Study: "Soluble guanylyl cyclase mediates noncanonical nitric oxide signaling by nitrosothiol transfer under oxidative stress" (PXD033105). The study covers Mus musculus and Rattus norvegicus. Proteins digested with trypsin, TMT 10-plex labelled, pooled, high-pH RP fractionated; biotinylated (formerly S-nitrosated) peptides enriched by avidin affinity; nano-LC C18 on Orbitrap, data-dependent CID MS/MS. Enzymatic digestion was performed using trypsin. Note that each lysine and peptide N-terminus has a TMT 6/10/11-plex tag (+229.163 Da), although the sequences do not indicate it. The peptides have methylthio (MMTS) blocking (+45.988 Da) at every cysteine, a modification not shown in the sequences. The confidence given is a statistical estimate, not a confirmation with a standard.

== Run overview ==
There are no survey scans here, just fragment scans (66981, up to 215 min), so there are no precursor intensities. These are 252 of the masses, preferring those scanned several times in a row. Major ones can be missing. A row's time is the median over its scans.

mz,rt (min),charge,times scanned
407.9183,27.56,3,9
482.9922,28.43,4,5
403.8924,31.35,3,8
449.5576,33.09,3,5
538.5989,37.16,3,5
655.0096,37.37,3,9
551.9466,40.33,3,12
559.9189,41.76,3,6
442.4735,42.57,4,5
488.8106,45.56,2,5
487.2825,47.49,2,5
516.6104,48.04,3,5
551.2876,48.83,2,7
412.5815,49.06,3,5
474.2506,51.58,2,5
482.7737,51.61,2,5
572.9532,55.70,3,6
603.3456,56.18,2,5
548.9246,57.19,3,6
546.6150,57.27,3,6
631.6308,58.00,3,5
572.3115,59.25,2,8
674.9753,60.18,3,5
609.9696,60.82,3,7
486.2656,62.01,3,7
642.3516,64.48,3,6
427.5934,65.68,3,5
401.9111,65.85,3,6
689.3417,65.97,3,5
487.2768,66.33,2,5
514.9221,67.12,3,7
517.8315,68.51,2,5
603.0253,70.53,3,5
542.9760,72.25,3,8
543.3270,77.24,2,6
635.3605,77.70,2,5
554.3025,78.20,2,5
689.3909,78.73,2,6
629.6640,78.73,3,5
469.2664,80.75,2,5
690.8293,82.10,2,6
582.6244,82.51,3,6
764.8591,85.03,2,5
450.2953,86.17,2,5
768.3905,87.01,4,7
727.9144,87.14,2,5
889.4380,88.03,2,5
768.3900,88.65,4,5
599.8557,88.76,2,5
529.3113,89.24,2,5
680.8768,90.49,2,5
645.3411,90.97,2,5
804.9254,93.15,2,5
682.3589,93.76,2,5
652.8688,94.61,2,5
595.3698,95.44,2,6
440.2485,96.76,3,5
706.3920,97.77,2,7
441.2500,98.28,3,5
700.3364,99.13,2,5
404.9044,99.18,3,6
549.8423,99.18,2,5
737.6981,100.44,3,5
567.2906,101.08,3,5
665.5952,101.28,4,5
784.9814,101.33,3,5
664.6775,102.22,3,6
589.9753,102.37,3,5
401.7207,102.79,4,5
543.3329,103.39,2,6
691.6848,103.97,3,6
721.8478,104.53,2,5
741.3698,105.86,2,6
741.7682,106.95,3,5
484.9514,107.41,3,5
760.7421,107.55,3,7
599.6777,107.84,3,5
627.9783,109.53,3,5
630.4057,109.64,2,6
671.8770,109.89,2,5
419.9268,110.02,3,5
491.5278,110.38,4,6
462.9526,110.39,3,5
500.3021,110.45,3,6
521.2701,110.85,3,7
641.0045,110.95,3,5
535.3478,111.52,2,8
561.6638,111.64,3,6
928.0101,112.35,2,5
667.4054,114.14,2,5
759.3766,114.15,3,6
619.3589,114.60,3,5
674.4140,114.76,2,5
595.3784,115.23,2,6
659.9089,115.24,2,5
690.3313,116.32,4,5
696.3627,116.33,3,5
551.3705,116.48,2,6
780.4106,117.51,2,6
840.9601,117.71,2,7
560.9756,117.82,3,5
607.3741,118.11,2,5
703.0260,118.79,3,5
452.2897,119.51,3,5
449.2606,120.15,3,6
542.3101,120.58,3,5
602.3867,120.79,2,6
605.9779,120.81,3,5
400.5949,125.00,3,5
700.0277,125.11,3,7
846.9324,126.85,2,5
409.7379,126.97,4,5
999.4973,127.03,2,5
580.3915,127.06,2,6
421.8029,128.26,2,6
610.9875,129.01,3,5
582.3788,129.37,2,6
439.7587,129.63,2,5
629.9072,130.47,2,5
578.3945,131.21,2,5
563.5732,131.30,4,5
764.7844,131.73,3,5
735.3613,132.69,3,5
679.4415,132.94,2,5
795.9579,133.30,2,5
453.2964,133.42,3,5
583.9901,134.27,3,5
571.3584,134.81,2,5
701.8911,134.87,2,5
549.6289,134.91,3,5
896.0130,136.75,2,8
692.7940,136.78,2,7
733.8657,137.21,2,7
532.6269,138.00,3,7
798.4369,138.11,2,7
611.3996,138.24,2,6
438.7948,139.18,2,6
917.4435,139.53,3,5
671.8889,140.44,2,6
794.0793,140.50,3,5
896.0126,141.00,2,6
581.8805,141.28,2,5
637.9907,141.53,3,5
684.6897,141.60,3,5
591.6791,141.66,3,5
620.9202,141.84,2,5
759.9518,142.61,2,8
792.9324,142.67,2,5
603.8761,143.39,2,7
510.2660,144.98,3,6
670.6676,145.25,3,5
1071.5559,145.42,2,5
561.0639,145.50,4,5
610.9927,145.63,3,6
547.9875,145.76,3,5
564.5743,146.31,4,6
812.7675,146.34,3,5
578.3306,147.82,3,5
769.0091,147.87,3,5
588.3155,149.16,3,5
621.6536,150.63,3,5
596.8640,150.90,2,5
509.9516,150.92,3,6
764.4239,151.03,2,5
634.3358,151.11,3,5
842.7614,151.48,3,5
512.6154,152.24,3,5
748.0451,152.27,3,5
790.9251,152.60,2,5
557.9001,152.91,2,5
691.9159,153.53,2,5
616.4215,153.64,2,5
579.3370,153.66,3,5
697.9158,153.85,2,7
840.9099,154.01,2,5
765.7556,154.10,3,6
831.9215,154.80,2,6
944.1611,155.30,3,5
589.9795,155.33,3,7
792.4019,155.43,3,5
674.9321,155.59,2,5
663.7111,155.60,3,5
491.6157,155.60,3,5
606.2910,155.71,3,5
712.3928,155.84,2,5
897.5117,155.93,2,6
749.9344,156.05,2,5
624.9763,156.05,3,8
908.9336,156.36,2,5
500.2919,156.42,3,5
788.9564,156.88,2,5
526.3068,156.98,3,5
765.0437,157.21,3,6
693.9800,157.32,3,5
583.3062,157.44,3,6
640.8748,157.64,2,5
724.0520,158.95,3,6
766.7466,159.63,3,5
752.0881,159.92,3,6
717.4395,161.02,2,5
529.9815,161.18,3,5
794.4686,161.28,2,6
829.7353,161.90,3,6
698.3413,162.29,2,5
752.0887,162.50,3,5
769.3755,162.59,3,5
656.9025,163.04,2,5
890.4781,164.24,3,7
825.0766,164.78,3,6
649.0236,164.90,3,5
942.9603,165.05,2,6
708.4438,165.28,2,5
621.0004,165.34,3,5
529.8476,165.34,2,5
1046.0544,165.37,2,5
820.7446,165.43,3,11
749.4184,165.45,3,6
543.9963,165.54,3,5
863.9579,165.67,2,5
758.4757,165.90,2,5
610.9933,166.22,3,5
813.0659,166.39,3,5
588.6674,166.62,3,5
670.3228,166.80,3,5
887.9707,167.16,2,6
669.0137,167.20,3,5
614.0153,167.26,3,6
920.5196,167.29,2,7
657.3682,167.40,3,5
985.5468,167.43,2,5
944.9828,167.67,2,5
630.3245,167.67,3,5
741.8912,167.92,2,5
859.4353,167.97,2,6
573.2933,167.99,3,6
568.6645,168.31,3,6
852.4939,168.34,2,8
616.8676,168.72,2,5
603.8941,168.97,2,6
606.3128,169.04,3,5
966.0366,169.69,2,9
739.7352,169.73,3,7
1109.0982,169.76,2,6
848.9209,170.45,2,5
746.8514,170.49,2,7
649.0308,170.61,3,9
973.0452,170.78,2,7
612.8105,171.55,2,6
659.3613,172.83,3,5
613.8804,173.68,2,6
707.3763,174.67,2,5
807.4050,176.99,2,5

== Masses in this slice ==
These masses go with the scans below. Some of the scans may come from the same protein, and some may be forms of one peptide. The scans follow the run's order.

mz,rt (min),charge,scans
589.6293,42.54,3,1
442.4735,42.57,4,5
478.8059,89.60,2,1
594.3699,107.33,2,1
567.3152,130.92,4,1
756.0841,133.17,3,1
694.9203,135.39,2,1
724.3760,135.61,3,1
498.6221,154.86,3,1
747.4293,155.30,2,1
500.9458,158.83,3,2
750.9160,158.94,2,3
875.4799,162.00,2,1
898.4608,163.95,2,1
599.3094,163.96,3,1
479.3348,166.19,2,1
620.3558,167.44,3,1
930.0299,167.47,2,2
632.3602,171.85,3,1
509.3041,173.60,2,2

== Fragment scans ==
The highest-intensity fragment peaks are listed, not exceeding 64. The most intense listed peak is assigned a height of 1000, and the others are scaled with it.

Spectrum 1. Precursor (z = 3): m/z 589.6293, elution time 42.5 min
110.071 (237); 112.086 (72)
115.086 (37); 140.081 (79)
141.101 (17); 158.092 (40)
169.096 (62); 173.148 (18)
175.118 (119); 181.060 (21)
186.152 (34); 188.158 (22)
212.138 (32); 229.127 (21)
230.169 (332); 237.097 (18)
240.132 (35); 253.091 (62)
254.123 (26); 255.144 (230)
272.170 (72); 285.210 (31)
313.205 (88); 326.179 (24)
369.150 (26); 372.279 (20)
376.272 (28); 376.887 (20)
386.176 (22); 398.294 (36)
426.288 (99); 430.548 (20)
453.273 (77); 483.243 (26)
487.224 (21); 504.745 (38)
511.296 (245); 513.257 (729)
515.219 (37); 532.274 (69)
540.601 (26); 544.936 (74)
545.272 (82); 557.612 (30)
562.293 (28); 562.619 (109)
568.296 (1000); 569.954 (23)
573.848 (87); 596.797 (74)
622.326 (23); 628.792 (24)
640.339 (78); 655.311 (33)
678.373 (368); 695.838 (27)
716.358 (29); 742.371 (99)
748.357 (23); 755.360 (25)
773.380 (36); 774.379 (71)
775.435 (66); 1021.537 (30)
Proposed peptides:
1) M[Oxidation]LHDNRDEPAAPR - very strong
Protein: PDZ and LIM domain protein 3 (Pdlim3, Q66HS7, Rattus norvegicus)
Explained peaks: {"immonium H": 110.071, "immonium R-NH3": 112.086, "y1-NH3": 158.092, "y1": 175.118, "tag ion": 230.169, "int(PAA)": 240.132, "y2-NH3": 255.144, "y2": 272.170, "y3-NH3": 326.179, "int(DNR)": 386.176, "b2-CH4SO": 426.288, "y9-NH3²⁺": 504.745, "y5": 511.296, "y9²⁺": 513.257, "int(NRDE)": 515.219, "precursor-CH4SO³⁺": 568.296, "y6-H2O": 622.326, "b8²⁺": 628.792, "y6": 640.339, "b4-CH4SO": 678.373, "y12²⁺": 695.838, "b4": 742.371, "b11²⁺": 748.357, "y7": 755.360}

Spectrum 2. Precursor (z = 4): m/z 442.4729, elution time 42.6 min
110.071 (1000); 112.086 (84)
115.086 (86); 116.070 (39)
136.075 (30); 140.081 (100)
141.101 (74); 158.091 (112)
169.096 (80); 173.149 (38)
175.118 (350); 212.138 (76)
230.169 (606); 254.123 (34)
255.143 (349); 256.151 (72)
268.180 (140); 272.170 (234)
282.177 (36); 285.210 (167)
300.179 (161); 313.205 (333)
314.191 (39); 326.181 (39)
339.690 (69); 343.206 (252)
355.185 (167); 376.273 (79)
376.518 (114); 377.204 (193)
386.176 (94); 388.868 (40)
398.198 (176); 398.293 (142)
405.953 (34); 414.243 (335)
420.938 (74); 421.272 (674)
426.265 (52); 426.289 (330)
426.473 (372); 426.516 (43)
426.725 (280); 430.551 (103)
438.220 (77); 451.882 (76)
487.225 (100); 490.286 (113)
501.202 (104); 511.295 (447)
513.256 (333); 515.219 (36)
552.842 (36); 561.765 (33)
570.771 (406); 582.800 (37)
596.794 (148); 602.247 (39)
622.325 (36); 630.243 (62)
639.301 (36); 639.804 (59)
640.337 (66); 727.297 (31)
The same neutral mass as scan 1, in a different charge state and at about the same time. Recurring here: scan 1's y1, y2, y5, y6 and y9²⁺.
Proposed peptides:
1) M[Oxidation]LHDNRDEPAAPR - very strong
Protein: PDZ and LIM domain protein 3 (Pdlim3, Q66HS7, Rattus norvegicus)
Explained peaks: {"immonium H": 110.071, "immonium R-NH3": 112.086, "int(PA-CO)": 141.101, "y1-NH3": 158.091, "int(PA)": 169.096, "y1": 175.118, "tag ion": 230.169, "y2-NH3": 255.143, "y5²⁺": 256.151, "y2": 272.170, "y3-NH3": 326.181, "y3": 343.206, "b7³⁺": 376.518, "b1": 377.204, "int(DNR)": 386.176, "y4": 414.243, "b2-CH4SO": 426.289, "precursor-CH4SO⁴⁺": 426.473, "precursor-CH4SO⁴⁺ isotope": 426.725, "precursor-NH3⁴⁺": 438.220, "b9³⁺": 451.882, "b2": 490.286, "int(DNRD)": 501.202, "y5": 511.295, "y9²⁺": 513.256, "int(NRDE)": 515.219, "y10-H2O²⁺": 561.765, "y10²⁺": 570.771, "y6-H2O": 622.325, "y11²⁺": 639.301, "y6": 640.337}

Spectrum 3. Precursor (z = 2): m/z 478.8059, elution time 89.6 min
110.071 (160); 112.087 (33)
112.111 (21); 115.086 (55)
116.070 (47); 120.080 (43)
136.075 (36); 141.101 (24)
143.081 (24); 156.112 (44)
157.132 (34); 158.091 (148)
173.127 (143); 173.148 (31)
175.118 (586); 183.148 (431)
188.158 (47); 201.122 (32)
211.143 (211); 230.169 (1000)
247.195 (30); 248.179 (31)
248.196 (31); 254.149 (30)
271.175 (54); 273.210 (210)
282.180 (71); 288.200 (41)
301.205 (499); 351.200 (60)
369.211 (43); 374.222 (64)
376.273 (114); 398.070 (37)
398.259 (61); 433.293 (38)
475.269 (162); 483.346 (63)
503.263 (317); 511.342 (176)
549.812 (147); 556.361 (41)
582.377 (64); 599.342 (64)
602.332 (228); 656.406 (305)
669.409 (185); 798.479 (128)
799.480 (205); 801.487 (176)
Proposed peptides:
1) APIASIR - very strong
Protein: Protein AF1q (Mllt11, Q5M971, Rattus norvegicus)
Explained peaks: {"immonium R-NH3": 112.087, "y1-NH3": 158.091, "y1": 175.118, "tag ion": 230.169, "y2-NH3": 271.175, "a1": 273.210, "int(PIA)": 282.180, "y2": 288.200, "b1": 301.205, "int(PIAS)": 369.211, "b2": 398.259, "a3": 483.346, "b3": 511.342, "b4": 582.377, "y6": 656.406, "b5": 669.409}

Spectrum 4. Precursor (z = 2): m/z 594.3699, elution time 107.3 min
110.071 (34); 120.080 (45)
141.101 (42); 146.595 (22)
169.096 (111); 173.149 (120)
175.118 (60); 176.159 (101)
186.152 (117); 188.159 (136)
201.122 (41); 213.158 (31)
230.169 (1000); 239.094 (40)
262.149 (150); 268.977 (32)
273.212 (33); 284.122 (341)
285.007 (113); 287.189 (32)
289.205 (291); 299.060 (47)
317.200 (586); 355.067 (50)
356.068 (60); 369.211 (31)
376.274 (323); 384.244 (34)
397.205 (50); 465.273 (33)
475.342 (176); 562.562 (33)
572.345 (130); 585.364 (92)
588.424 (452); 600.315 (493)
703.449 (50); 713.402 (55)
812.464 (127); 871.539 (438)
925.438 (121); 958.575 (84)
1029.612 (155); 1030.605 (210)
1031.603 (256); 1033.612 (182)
Proposed peptides:
1) SPADIVK - moderate
Protein: Calcium-binding protein 39 (Cab39, Q06138, Mus musculus), if the peptide is right
Explained peaks: {"int(PA-CO)": 141.101, "int(PA)": 169.096, "int(IV)": 213.158, "tag ion": 230.169, "int(PAD)": 284.122, "a1": 289.205, "b1": 317.200, "y1": 376.274, "int(PADI)": 397.205, "y2": 475.342, "precursor-H2O²⁺": 585.364, "y3": 588.424, "b4": 600.315, "y4": 703.449, "b5": 713.402, "b6": 812.464, "y6": 871.539}

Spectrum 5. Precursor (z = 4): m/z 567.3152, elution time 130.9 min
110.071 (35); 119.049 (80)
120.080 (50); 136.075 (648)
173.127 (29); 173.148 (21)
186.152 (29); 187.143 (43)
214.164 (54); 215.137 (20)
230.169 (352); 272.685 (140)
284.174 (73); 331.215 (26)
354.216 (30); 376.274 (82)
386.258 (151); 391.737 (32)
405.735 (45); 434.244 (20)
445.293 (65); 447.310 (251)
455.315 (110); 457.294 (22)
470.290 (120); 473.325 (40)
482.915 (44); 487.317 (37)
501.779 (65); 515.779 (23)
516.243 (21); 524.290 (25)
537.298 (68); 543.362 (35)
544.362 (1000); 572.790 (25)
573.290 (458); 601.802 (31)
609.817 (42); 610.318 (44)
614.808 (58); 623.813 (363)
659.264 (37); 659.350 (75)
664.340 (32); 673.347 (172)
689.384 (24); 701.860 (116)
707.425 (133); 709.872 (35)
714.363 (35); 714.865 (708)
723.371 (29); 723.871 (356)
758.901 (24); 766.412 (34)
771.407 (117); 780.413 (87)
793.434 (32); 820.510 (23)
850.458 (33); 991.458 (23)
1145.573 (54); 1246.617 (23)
Proposed peptides:
1) TRPPEGYDTVTLYPKA - very strong
Protein: PDZ and LIM domain protein 3 (Pdlim3, Q66HS7, Rattus norvegicus)
Explained peaks: {"immonium Y": 136.075, "int(TL-CO)": 187.143, "int(TL)": 215.137, "tag ion": 230.169, "y3²⁺": 272.685, "b3-NH3²⁺": 284.174, "b1": 331.215, "y4²⁺": 354.216, "b5²⁺": 405.735, "b6²⁺": 434.244, "y2": 447.310, "int(PK)": 455.315, "b2-NH3": 470.290, "b2": 487.317, "b7²⁺": 515.779, "y3": 544.362, "b8²⁺": 573.290, "b9-H2O²⁺": 614.808, "b9²⁺": 623.813, "int(PPEGYD)": 659.264, "b10-H2O²⁺": 664.340, "b10²⁺": 673.347, "y4": 707.425, "b11-H2O²⁺": 714.865, "b11²⁺": 723.871, "b12-H2O²⁺": 771.407, "b12²⁺": 780.413, "b5-NH3": 793.434, "y5": 820.510, "b6-NH3": 850.458, "b8": 1145.573, "b9": 1246.617}

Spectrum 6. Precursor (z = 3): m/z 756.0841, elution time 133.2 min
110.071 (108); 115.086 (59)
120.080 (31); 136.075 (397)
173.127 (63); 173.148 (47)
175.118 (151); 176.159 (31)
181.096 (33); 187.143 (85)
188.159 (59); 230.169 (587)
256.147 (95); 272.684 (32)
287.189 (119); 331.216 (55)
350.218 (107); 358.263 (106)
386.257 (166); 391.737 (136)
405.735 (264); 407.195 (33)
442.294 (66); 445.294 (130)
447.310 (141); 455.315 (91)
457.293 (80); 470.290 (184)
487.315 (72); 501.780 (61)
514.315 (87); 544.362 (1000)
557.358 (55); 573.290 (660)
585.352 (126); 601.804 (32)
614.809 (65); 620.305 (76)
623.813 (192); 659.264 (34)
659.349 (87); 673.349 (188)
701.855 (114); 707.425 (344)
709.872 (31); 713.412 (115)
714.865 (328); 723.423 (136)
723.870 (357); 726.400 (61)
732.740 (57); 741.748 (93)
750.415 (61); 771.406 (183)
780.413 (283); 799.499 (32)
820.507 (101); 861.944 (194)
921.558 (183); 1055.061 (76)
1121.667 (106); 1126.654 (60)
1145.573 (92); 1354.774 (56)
Same neutral mass as scan 5, in a different charge state, but 2 min later. Recurring here: that scan's b10²⁺, b11²⁺, b12²⁺, y2, y3, y3²⁺, y4 and y5.
Proposed peptides:
1) TRPPEGYDTVTLYPKA - very strong
Protein: PDZ and LIM domain protein 3 (Pdlim3, Q66HS7, Rattus norvegicus)
Explained peaks: {"immonium Y": 136.075, "tag ion": 230.169, "y3²⁺": 272.684, "b1": 331.216, "b5²⁺": 405.735, "y2": 447.310, "int(PK)": 455.315, "b2-NH3": 470.290, "b2": 487.315, "y3": 544.362, "b8²⁺": 573.290, "b9-H2O²⁺": 614.809, "b9²⁺": 623.813, "int(PPEGYD)": 659.264, "b10²⁺": 673.349, "y4": 707.425, "b11-H2O²⁺": 714.865, "b11²⁺": 723.870, "precursor-NH3³⁺": 750.415, "b12-H2O²⁺": 771.406, "b12²⁺": 780.413, "y5": 820.507, "b13²⁺": 861.944, "y6": 921.558, "y8": 1121.667, "b8": 1145.573}

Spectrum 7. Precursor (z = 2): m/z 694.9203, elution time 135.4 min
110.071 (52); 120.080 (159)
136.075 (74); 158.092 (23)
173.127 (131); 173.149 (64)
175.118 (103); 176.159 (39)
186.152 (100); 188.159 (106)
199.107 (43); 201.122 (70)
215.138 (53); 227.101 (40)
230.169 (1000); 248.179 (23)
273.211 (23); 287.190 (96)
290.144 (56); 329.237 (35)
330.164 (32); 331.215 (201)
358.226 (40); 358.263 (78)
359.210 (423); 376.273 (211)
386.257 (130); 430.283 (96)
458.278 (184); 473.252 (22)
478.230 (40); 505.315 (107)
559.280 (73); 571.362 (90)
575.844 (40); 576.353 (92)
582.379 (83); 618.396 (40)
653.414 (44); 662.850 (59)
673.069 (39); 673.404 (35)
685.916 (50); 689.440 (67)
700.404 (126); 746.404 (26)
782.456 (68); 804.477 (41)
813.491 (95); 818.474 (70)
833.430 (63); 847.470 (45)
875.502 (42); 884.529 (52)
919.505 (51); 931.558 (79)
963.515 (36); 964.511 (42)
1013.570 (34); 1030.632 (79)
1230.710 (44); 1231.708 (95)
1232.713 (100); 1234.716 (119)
Proposed peptides:
1) EVIEIAEK - very strong
Protein: Phytanoyl-CoA dioxygenase, peroxisomal (Phyh, P57093, Rattus norvegicus)
Explained peaks: {"tag ion": 230.169, "a1": 331.215, "y1-H2O": 358.263, "b1": 359.210, "y1": 376.273, "a2": 430.283, "b2": 458.278, "y2": 505.315, "b3": 571.362, "y3": 576.353, "precursor-H2O²⁺": 685.916, "y4": 689.440, "b4": 700.404, "b5": 813.491, "y5": 818.474, "b6": 884.529, "y6": 931.558, "b7": 1013.570, "y7": 1030.632}

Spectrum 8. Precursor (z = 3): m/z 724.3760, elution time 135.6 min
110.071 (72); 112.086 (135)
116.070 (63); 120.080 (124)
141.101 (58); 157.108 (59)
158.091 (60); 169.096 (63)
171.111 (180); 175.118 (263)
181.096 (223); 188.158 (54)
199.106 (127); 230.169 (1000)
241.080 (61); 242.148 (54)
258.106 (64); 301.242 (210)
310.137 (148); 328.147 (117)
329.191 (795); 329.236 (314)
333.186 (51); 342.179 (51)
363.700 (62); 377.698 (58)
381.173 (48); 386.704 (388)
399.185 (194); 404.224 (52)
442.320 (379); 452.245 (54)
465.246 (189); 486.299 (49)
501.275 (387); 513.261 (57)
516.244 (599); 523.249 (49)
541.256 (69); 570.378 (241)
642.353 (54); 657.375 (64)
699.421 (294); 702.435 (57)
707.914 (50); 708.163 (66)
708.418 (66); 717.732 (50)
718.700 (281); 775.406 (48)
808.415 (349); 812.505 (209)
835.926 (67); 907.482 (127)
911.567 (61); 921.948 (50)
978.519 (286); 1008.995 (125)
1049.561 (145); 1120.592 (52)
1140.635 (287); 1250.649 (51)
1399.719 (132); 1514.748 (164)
Proposed peptides:
1) VLQELVNDGSDDRPAGTR - very strong
Protein: PDZ and LIM domain protein 3 (Pdlim3, Q66HS7, Rattus norvegicus)
Explained peaks: {"immonium R-NH3": 112.086, "int(PA-CO)": 141.101, "y1-H2O": 157.108, "y1-NH3": 158.091, "int(PA)": 169.096, "y1": 175.118, "tag ion": 230.169, "int(LQ)": 242.148, "int(QE)": 258.106, "a1": 301.242, "y6²⁺": 329.191, "b1": 329.236, "y3": 333.186, "y7-H2O²⁺": 377.698, "y7²⁺": 386.704, "y4": 404.224, "b2": 442.320, "y5": 501.275, "y10²⁺": 516.244, "b3": 570.378, "y6": 657.375, "b4": 699.421, "precursor-NH3³⁺": 718.700, "b5": 812.505, "b13²⁺": 835.926, "b6": 911.567, "y17²⁺": 921.948, "b8": 1140.635, "b11": 1399.719, "b12": 1514.748}

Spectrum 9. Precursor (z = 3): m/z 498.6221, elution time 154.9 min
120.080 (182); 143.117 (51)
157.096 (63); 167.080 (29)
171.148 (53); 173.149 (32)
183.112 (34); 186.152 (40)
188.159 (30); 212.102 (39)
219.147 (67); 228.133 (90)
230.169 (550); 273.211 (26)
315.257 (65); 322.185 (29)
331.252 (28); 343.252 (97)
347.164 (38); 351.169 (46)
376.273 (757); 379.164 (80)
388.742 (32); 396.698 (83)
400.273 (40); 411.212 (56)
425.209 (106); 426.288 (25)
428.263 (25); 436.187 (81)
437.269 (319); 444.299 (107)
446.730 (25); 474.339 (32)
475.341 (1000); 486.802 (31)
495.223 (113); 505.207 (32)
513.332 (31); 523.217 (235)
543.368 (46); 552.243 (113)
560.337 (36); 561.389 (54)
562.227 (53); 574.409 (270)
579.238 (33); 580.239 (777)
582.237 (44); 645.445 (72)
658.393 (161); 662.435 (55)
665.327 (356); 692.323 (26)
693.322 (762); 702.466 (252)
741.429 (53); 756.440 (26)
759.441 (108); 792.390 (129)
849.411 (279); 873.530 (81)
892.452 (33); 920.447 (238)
Proposed peptides:
1) CGSGIVGAVVK - very strong
Protein: PDZ and LIM domain protein 3 (Pdlim3, Q66HS7, Rattus norvegicus)
Explained peaks: {"int(VG)": 157.096, "int(VGA)": 228.133, "tag ion": 230.169, "a1": 351.169, "y1": 376.273, "b1": 379.164, "b2": 436.187, "y2": 475.341, "a3": 495.223, "b3-H2O": 505.207, "b3": 523.217, "a4": 552.243, "b4-H2O": 562.227, "y3": 574.409, "b4": 580.239, "y4": 645.445, "a5": 665.327, "b5": 693.322, "y5": 702.466, "b6": 792.390, "b7": 849.411, "a8": 892.452, "b8": 920.447}

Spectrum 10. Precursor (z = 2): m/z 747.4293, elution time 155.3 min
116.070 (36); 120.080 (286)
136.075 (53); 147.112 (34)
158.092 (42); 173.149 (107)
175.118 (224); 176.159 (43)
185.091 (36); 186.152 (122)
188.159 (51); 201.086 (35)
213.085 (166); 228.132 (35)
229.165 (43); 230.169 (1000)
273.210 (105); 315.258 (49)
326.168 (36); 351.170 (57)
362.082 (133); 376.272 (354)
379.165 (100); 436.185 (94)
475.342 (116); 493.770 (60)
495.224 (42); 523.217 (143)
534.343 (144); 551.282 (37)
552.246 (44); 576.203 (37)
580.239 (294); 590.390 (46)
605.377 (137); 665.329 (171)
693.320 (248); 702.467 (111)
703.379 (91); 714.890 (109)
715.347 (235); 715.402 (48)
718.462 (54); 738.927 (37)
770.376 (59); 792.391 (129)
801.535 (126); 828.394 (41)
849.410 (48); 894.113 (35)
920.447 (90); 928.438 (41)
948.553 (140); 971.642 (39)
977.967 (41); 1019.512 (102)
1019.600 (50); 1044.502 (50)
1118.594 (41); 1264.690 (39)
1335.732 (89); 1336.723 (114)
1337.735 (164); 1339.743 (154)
Same neutral mass as scan 9, at another charge and at about the same time. Shared peaks include scan 9's b4, b5, b6, b7, b8, y1, y2 and y5.
Proposed peptides:
1) CGSGIVGAVVK - very strong
Protein: PDZ and LIM domain protein 3 (Pdlim3, Q66HS7, Rattus norvegicus)
Explained peaks: {"int(VGA)": 228.132, "tag ion": 230.169, "a1": 351.170, "y1": 376.272, "b1": 379.165, "b2": 436.185, "y2": 475.342, "a3": 495.224, "b3": 523.217, "a4": 552.246, "b4": 580.239, "a5": 665.329, "b5": 693.320, "y5": 702.467, "b6": 792.391, "y6": 801.535, "b7": 849.410, "b8": 920.447, "y8": 971.642, "b9": 1019.512, "b10": 1118.594}

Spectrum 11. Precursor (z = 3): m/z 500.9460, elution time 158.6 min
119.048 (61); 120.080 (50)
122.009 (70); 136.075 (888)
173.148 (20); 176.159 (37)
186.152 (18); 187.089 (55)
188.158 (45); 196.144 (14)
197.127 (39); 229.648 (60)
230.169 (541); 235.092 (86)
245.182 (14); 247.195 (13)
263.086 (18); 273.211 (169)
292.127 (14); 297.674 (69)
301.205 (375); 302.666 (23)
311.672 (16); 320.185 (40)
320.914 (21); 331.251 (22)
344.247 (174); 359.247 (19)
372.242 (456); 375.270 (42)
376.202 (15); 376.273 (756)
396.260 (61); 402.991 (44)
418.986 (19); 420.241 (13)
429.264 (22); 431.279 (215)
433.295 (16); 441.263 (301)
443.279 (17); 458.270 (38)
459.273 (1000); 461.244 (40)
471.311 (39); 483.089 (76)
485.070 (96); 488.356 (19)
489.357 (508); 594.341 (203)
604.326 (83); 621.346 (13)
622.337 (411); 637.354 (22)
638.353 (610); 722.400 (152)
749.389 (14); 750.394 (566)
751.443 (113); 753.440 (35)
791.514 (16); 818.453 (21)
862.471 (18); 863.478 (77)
Proposed peptides:
1) AASYQLCLK - very strong
Protein: PDZ and LIM domain protein 3 (Pdlim3, Q66HS7, Rattus norvegicus)
Explained peaks: {"immonium Y": 136.075, "tag ion": 230.169, "int(LC-CO)": 235.092, "y2²⁺": 245.182, "int(LC)": 263.086, "a1": 273.211, "int(YQ)": 292.127, "b1": 301.205, "a2": 344.247, "y1-NH3": 359.247, "b2": 372.242, "y1": 376.273, "a3": 431.279, "b3-H2O": 441.263, "b3": 459.273, "y2": 489.357, "a4": 594.341, "b4-H2O": 604.326, "b4": 622.337, "y3": 638.353, "a5": 722.400, "b5": 750.394, "y4": 751.443, "y5-NH3": 862.471, "b6": 863.478}

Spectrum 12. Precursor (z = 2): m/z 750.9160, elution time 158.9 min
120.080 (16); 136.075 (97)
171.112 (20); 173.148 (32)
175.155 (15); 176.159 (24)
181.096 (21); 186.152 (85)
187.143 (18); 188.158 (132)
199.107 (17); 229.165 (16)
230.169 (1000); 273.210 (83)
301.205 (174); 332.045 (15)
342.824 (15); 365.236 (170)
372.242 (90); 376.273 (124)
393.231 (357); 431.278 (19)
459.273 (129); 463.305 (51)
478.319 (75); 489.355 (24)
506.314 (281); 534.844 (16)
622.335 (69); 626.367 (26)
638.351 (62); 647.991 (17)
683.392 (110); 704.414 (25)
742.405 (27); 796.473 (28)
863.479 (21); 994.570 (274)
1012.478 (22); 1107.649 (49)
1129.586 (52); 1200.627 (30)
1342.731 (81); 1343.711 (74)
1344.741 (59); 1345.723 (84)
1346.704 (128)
The same neutral mass as scan 11, in a different charge state and at about the same time. The peaks in common include that scan's b1, b2, b3, b4, b6, y1, y2 and y3.
Proposed peptides:
1) AASYQLCLK - very strong
Protein: PDZ and LIM domain protein 3 (Pdlim3, Q66HS7, Rattus norvegicus)
Explained peaks: {"immonium Y": 136.075, "tag ion": 230.169, "a1": 273.210, "b1": 301.205, "b2": 372.242, "y1": 376.273, "a3": 431.278, "b3": 459.273, "y2": 489.355, "b4": 622.335, "y3": 638.351, "precursor-NH3²⁺": 742.405, "b6": 863.479, "b7": 1012.478, "y7": 1129.586, "y8": 1200.627}
Another precursor seems to contribute: YLPTLGYSK, 2+, precursor 750.44. Ions: y2 463.305, b2 506.314, y3 626.367, y4 683.392, b4 704.414, y5 796.473, y7 994.570, y8 1107.649

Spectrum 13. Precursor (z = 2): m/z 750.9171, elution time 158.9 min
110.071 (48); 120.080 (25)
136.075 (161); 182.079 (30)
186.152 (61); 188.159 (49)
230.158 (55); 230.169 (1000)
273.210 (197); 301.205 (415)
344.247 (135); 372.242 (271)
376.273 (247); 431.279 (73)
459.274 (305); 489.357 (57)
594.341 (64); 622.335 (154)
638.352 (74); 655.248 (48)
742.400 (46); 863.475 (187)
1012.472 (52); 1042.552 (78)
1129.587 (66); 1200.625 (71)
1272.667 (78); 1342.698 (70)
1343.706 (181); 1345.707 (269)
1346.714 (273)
The same precursor as scan 12 and at about the same time. Recurring here: scan 12's b4, b6, b7, y1, y2, y3, y7 and y8.
Proposed peptides:
1) AASYQLCLK - very strong
Protein: PDZ and LIM domain protein 3 (Pdlim3, Q66HS7, Rattus norvegicus)
Explained peaks: {"immonium Y": 136.075, "tag ion": 230.169, "a1": 273.210, "b1": 301.205, "a2": 344.247, "b2": 372.242, "y1": 376.273, "a3": 431.279, "b3": 459.274, "y2": 489.357, "a4": 594.341, "b4": 622.335, "y3": 638.352, "precursor-NH3²⁺": 742.400, "b6": 863.475, "b7": 1012.472, "y6": 1042.552, "y7": 1129.587, "y8": 1200.625}

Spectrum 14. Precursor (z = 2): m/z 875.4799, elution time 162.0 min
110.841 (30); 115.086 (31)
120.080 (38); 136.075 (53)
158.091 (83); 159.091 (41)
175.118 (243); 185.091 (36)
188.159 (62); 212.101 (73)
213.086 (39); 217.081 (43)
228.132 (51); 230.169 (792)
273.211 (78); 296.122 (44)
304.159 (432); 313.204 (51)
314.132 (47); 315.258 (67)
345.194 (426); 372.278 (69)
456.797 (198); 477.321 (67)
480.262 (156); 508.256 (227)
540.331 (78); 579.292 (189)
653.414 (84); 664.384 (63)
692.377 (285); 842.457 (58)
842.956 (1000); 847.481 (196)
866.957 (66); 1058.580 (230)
Proposed peptides:
1) DYALPNPSWTK - very strong
Protein: Acyl-coenzyme A thioesterase THEM4 (Them4, Q566R0, Rattus norvegicus)
Explained peaks: {"immonium Y": 136.075, "immonium W": 159.091, "tag ion": 230.169, "b1": 345.194, "y2": 477.321, "a2": 480.262, "b2": 508.256, "b3": 579.292, "a4": 664.384, "b4": 692.377, "y5": 847.481, "precursor-NH3²⁺": 866.957, "y7": 1058.580}

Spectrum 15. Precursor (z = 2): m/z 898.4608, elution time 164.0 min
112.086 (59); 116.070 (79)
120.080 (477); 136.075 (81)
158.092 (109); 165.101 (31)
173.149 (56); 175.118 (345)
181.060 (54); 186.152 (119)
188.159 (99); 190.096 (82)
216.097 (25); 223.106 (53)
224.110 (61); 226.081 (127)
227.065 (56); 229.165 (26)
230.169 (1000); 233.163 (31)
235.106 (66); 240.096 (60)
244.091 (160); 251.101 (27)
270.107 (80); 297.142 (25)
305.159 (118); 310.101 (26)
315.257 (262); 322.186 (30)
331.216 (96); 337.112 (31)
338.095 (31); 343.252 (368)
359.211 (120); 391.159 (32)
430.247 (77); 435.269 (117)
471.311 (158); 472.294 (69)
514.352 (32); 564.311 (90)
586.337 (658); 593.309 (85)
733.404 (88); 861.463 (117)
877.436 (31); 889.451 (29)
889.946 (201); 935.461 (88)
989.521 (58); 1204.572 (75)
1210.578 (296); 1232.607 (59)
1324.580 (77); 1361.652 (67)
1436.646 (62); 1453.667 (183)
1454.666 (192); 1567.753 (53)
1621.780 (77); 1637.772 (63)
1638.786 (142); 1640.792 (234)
Proposed peptides:
1) IQDFQQNEELFR - very strong
Protein: Phytanoyl-CoA dioxygenase, peroxisomal (Phyh, P57093, Rattus norvegicus)
Explained peaks: {"immonium R-NH3": 112.086, "immonium F": 120.080, "y1-NH3": 158.092, "y1": 175.118, "int(QD-CO)": 216.097, "tag ion": 230.169, "int(QD)": 244.091, "y2-NH3": 305.159, "a1": 315.257, "y2": 322.186, "b1": 343.252, "int(QDF)": 391.159, "y3": 435.269, "b2": 471.311, "y4": 564.311, "b3": 586.337, "b4": 733.404, "b5": 861.463, "precursor-H2O²⁺": 889.451, "precursor-NH3²⁺": 889.946, "y7": 935.461, "b6": 989.521, "y9": 1210.578, "b8": 1232.607, "b9": 1361.652, "y11-NH3": 1436.646, "y11": 1453.667, "y11 isotope": 1454.666}

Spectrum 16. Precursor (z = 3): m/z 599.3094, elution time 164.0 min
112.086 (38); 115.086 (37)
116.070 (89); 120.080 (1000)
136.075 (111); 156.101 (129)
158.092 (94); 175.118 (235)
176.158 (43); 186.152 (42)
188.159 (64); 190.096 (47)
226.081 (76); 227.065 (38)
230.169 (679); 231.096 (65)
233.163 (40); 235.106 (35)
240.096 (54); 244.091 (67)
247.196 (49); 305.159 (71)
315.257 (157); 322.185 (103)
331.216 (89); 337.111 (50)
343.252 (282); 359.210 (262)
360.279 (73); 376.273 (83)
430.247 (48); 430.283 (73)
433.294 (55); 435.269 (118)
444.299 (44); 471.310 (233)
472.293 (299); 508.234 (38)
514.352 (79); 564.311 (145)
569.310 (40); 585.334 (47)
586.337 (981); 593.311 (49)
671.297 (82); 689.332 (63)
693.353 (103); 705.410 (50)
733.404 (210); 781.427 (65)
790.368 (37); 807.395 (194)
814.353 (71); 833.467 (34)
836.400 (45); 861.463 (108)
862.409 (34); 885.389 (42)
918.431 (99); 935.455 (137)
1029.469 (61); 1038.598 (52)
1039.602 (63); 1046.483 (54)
Same neutral mass as scan 15, at another charge and at about the same time. Shared peaks include scan 15's b3, b4, b5, y1, y2, y3, y4 and y7.
Proposed peptides:
1) IQDFQQNEELFR - very strong
Protein: Phytanoyl-CoA dioxygenase, peroxisomal (Phyh, P57093, Rattus norvegicus)
Explained peaks: {"immonium R-NH3": 112.086, "immonium F": 120.080, "y1-NH3": 158.092, "y1": 175.118, "tag ion": 230.169, "int(QD)": 244.091, "y2-NH3": 305.159, "a1": 315.257, "y2": 322.185, "b1": 343.252, "y3": 435.269, "b2": 471.310, "y4": 564.311, "b3-NH3": 569.310, "b3": 586.337, "y5": 693.353, "a4": 705.410, "b4": 733.404, "y6-NH3": 790.368, "y6": 807.395, "a5": 833.467, "b5": 861.463, "y7-NH3": 918.431, "y7": 935.455, "y8-NH3": 1046.483}

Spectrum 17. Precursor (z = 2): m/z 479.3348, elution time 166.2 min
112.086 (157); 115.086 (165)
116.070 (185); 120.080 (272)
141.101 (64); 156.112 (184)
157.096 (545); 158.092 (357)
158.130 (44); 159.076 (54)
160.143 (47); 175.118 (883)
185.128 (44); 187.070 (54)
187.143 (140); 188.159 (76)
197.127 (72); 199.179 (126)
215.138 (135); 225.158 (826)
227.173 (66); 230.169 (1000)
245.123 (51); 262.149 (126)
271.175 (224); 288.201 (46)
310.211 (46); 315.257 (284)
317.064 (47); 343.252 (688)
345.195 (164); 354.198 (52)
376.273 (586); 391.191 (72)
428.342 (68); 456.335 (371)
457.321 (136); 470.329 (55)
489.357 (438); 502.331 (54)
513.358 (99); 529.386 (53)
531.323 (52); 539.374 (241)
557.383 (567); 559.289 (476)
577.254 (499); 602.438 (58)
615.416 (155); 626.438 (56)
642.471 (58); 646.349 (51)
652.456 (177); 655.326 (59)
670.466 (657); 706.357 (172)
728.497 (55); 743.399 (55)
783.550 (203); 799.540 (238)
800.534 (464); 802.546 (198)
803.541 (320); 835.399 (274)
Proposed peptides: unknown

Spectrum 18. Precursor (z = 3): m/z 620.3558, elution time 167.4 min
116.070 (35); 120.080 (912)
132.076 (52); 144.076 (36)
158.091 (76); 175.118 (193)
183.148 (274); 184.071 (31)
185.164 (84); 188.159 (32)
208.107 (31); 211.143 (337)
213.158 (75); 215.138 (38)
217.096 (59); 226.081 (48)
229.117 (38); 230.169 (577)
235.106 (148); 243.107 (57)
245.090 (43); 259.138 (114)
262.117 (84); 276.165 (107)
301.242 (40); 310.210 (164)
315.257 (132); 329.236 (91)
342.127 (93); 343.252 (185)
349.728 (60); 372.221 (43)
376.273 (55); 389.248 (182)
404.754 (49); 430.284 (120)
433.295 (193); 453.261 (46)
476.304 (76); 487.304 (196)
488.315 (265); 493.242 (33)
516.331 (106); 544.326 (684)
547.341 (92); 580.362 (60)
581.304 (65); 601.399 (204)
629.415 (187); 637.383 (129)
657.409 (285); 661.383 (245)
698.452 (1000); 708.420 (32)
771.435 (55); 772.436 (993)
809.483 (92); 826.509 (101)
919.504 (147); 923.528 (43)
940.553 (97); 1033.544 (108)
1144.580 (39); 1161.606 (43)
Proposed peptides:
1) LSGGIDFNQPLVITR - very strong
Protein: PDZ and LIM domain protein 3 (Pdlim3, Q66HS7, Rattus norvegicus)
Explained peaks: {"immonium F": 120.080, "y1-NH3": 158.091, "y1": 175.118, "int(PL-CO)": 183.148, "int(LV-CO)": 185.164, "int(PL)": 211.143, "int(LV)": 213.158, "int(IT)": 215.138, "int(ID)": 229.117, "tag ion": 230.169, "int(NQ)": 243.107, "y2-NH3": 259.138, "int(FN)": 262.117, "y2": 276.165, "int(PLV)": 310.210, "a1": 315.257, "b1": 343.252, "y6²⁺": 349.728, "y3-NH3": 372.221, "y3": 389.248, "y7-H2O²⁺": 404.754, "b2": 430.284, "b3": 487.304, "y4": 488.315, "a4": 516.331, "b4": 544.326, "y5": 601.399, "a5": 629.415, "b5": 657.409, "y6": 698.452, "b6": 772.436, "y7-NH3": 809.483, "y7": 826.509, "b7": 919.504, "y8-NH3": 923.528, "y8": 940.553, "b8": 1033.544, "b9-NH3": 1144.580, "b9": 1161.606}
Another precursor seems to contribute: VFANPEDCAGFGK, 3+, precursor 620.31. Ions: y1 376.273, y2 433.295, b2 476.304, b3 547.341, y3 580.362, y4 637.383, b4 661.383, y5 708.420

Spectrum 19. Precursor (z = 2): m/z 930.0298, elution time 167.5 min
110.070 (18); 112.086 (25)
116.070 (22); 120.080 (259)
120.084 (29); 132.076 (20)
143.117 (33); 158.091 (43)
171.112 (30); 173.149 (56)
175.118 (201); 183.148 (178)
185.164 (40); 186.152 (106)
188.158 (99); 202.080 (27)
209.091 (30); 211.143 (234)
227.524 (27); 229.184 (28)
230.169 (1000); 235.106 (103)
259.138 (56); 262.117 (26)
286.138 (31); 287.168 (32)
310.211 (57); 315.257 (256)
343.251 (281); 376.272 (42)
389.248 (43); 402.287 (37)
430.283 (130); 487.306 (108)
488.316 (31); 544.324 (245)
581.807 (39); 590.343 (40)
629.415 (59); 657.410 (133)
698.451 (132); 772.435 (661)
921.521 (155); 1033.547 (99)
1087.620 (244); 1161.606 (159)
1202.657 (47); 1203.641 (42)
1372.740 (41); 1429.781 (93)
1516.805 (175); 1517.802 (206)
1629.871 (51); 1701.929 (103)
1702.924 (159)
Same neutral mass as scan 18, in a different charge state and at about the same time. The peaks in common include scan 18's b5, b6, b8, b9, y1, y3, y4 and y6.
Proposed peptides:
1) LSGGIDFNQPLVITR - very strong
Protein: PDZ and LIM domain protein 3 (Pdlim3, Q66HS7, Rattus norvegicus)
Explained peaks: {"immonium R-NH3": 112.086, "immonium F": 120.080, "int(GI-CO)": 143.117, "y1-NH3": 158.091, "int(GI)": 171.112, "y1": 175.118, "int(PL-CO)": 183.148, "int(SGG)": 202.080, "int(PL)": 211.143, "tag ion": 230.169, "y2-NH3": 259.138, "int(FN)": 262.117, "int(GID)": 286.138, "int(PLV)": 310.211, "a1": 315.257, "b1": 343.251, "y3": 389.248, "a2": 402.287, "b2": 430.283, "b3": 487.306, "y4": 488.316, "b4": 544.324, "a5": 629.415, "b5": 657.410, "y6": 698.451, "b6": 772.435, "precursor-NH3²⁺": 921.521, "b8": 1033.547, "y9": 1087.620, "b9": 1161.606, "y10": 1202.657, "y12": 1372.740, "y13": 1429.781, "y14": 1516.805, "y14 isotope": 1517.802}

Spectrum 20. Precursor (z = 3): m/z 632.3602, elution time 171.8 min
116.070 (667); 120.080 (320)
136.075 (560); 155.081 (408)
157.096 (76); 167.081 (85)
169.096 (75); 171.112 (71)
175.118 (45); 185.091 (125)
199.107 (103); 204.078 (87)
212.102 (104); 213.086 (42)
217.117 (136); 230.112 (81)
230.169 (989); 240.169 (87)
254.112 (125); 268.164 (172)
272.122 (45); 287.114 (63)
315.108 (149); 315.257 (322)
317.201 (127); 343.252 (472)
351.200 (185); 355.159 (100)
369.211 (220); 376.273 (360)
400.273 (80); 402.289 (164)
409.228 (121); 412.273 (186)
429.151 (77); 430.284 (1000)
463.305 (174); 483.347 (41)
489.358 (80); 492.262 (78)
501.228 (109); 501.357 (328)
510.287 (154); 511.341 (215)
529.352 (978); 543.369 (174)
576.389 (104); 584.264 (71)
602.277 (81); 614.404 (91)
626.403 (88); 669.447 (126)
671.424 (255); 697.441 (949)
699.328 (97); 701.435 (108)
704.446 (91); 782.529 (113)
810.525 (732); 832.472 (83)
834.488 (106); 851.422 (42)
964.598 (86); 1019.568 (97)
Proposed peptides:
1) ISVPALPGLTPSSTQTP - very strong
Protein: N-acyl-aromatic-L-amino acid amidohydrolase (carboxylate-forming) (Acy3, Q5M876, Rattus norvegicus)
Explained peaks: {"y1": 116.070, "int(PG)": 155.081, "int(PS-CO)": 157.096, "int(PS-H2O)": 167.081, "int(PA)": 169.096, "int(GL)": 171.112, "int(PS)": 185.091, "y2-H2O": 199.107, "int(TQ-H2O)": 212.102, "y2": 217.117, "int(TQ)": 230.112, "tag ion": 230.169, "int(PSS-H2O)": 254.112, "int(VPA)": 268.164, "int(PSS)": 272.122, "a1": 315.257, "b1": 343.252, "int(PGLT)": 369.211, "a2": 402.289, "b2-H2O": 412.273, "b2": 430.284, "int(PSSTQ)": 501.228, "a3": 501.357, "b3-H2O": 511.341, "b3": 529.352, "y6-H2O": 602.277, "b4": 626.403, "a5": 669.447, "b5": 697.441, "y7-H2O": 699.328, "a6": 782.529, "b6": 810.525, "b8": 964.598}

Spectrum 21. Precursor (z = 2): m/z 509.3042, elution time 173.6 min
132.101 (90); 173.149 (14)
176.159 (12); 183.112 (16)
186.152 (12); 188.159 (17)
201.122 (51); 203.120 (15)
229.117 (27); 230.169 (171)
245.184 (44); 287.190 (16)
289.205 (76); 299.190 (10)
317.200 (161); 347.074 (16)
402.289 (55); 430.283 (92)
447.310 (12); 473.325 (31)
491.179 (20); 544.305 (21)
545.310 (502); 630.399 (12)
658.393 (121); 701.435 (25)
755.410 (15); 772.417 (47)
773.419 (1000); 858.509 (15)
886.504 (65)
Proposed peptides:
1) SIDLDLL - very strong
Protein: Protein AF1q (Mllt11, Q5M971, Rattus norvegicus)
Explained peaks: {"y1": 132.101, "int(ID-CO)": 201.122, "int(ID)": 229.117, "tag ion": 230.169, "y2": 245.184, "a1": 289.205, "b1": 317.200, "a2": 402.289, "b2": 430.283, "b3": 545.310, "a4": 630.399, "b4": 658.393, "b5-H2O": 755.410, "b5": 773.419, "a6": 858.509, "b6": 886.504}

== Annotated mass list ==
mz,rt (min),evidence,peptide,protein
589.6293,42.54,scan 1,M[Oxidation]LHDNRDEPAAPR,Pdlim3
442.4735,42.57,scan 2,M[Oxidation]LHDNRDEPAAPR,Pdlim3
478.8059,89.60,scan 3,APIASIR,Mllt11
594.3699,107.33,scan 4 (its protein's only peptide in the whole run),SPADIVK (uncertain),"Cab39, if the peptide is right (rests on one peptide)"
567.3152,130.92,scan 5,TRPPEGYDTVTLYPKA,Pdlim3
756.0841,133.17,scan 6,TRPPEGYDTVTLYPKA,Pdlim3
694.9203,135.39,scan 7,EVIEIAEK,Phyh
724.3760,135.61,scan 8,VLQELVNDGSDDRPAGTR,Pdlim3
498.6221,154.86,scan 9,CGSGIVGAVVK,Pdlim3
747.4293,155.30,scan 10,CGSGIVGAVVK,Pdlim3
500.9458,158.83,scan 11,AASYQLCLK,Pdlim3
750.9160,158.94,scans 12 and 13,AASYQLCLK,Pdlim3
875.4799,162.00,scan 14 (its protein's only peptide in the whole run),DYALPNPSWTK,Them4 (rests on one peptide)
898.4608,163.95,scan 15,IQDFQQNEELFR,Phyh
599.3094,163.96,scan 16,IQDFQQNEELFR,Phyh
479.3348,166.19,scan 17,not assigned,-
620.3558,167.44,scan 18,LSGGIDFNQPLVITR,Pdlim3
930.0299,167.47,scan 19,LSGGIDFNQPLVITR,Pdlim3
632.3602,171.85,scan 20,ISVPALPGLTPSSTQTP,Acy3
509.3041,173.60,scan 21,SIDLDLL,Mllt11

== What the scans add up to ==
- Scans 1, 2, 5, 6, 8, 9, 10, 11, 12, 13, 18 and 19: 6 peptides of PDZ and LIM domain protein 3 (Pdlim3, Q66HS7, Rattus norvegicus). These scans cover residues 17-31, 71-79, 235-247, 254-271, 295-305 and 347-362 of its 362 residues.
- Scans 3 and 21: 2 peptides of Protein AF1q (Mllt11, Q5M971, Rattus norvegicus). These scans cover residues 77-90 of its 90 residues.
- Scans 7, 15 and 16: 2 peptides of Phytanoyl-CoA dioxygenase, peroxisomal (Phyh, P57093, Rattus norvegicus). These scans cover residues 121-132 and 303-310 of its 338 residues.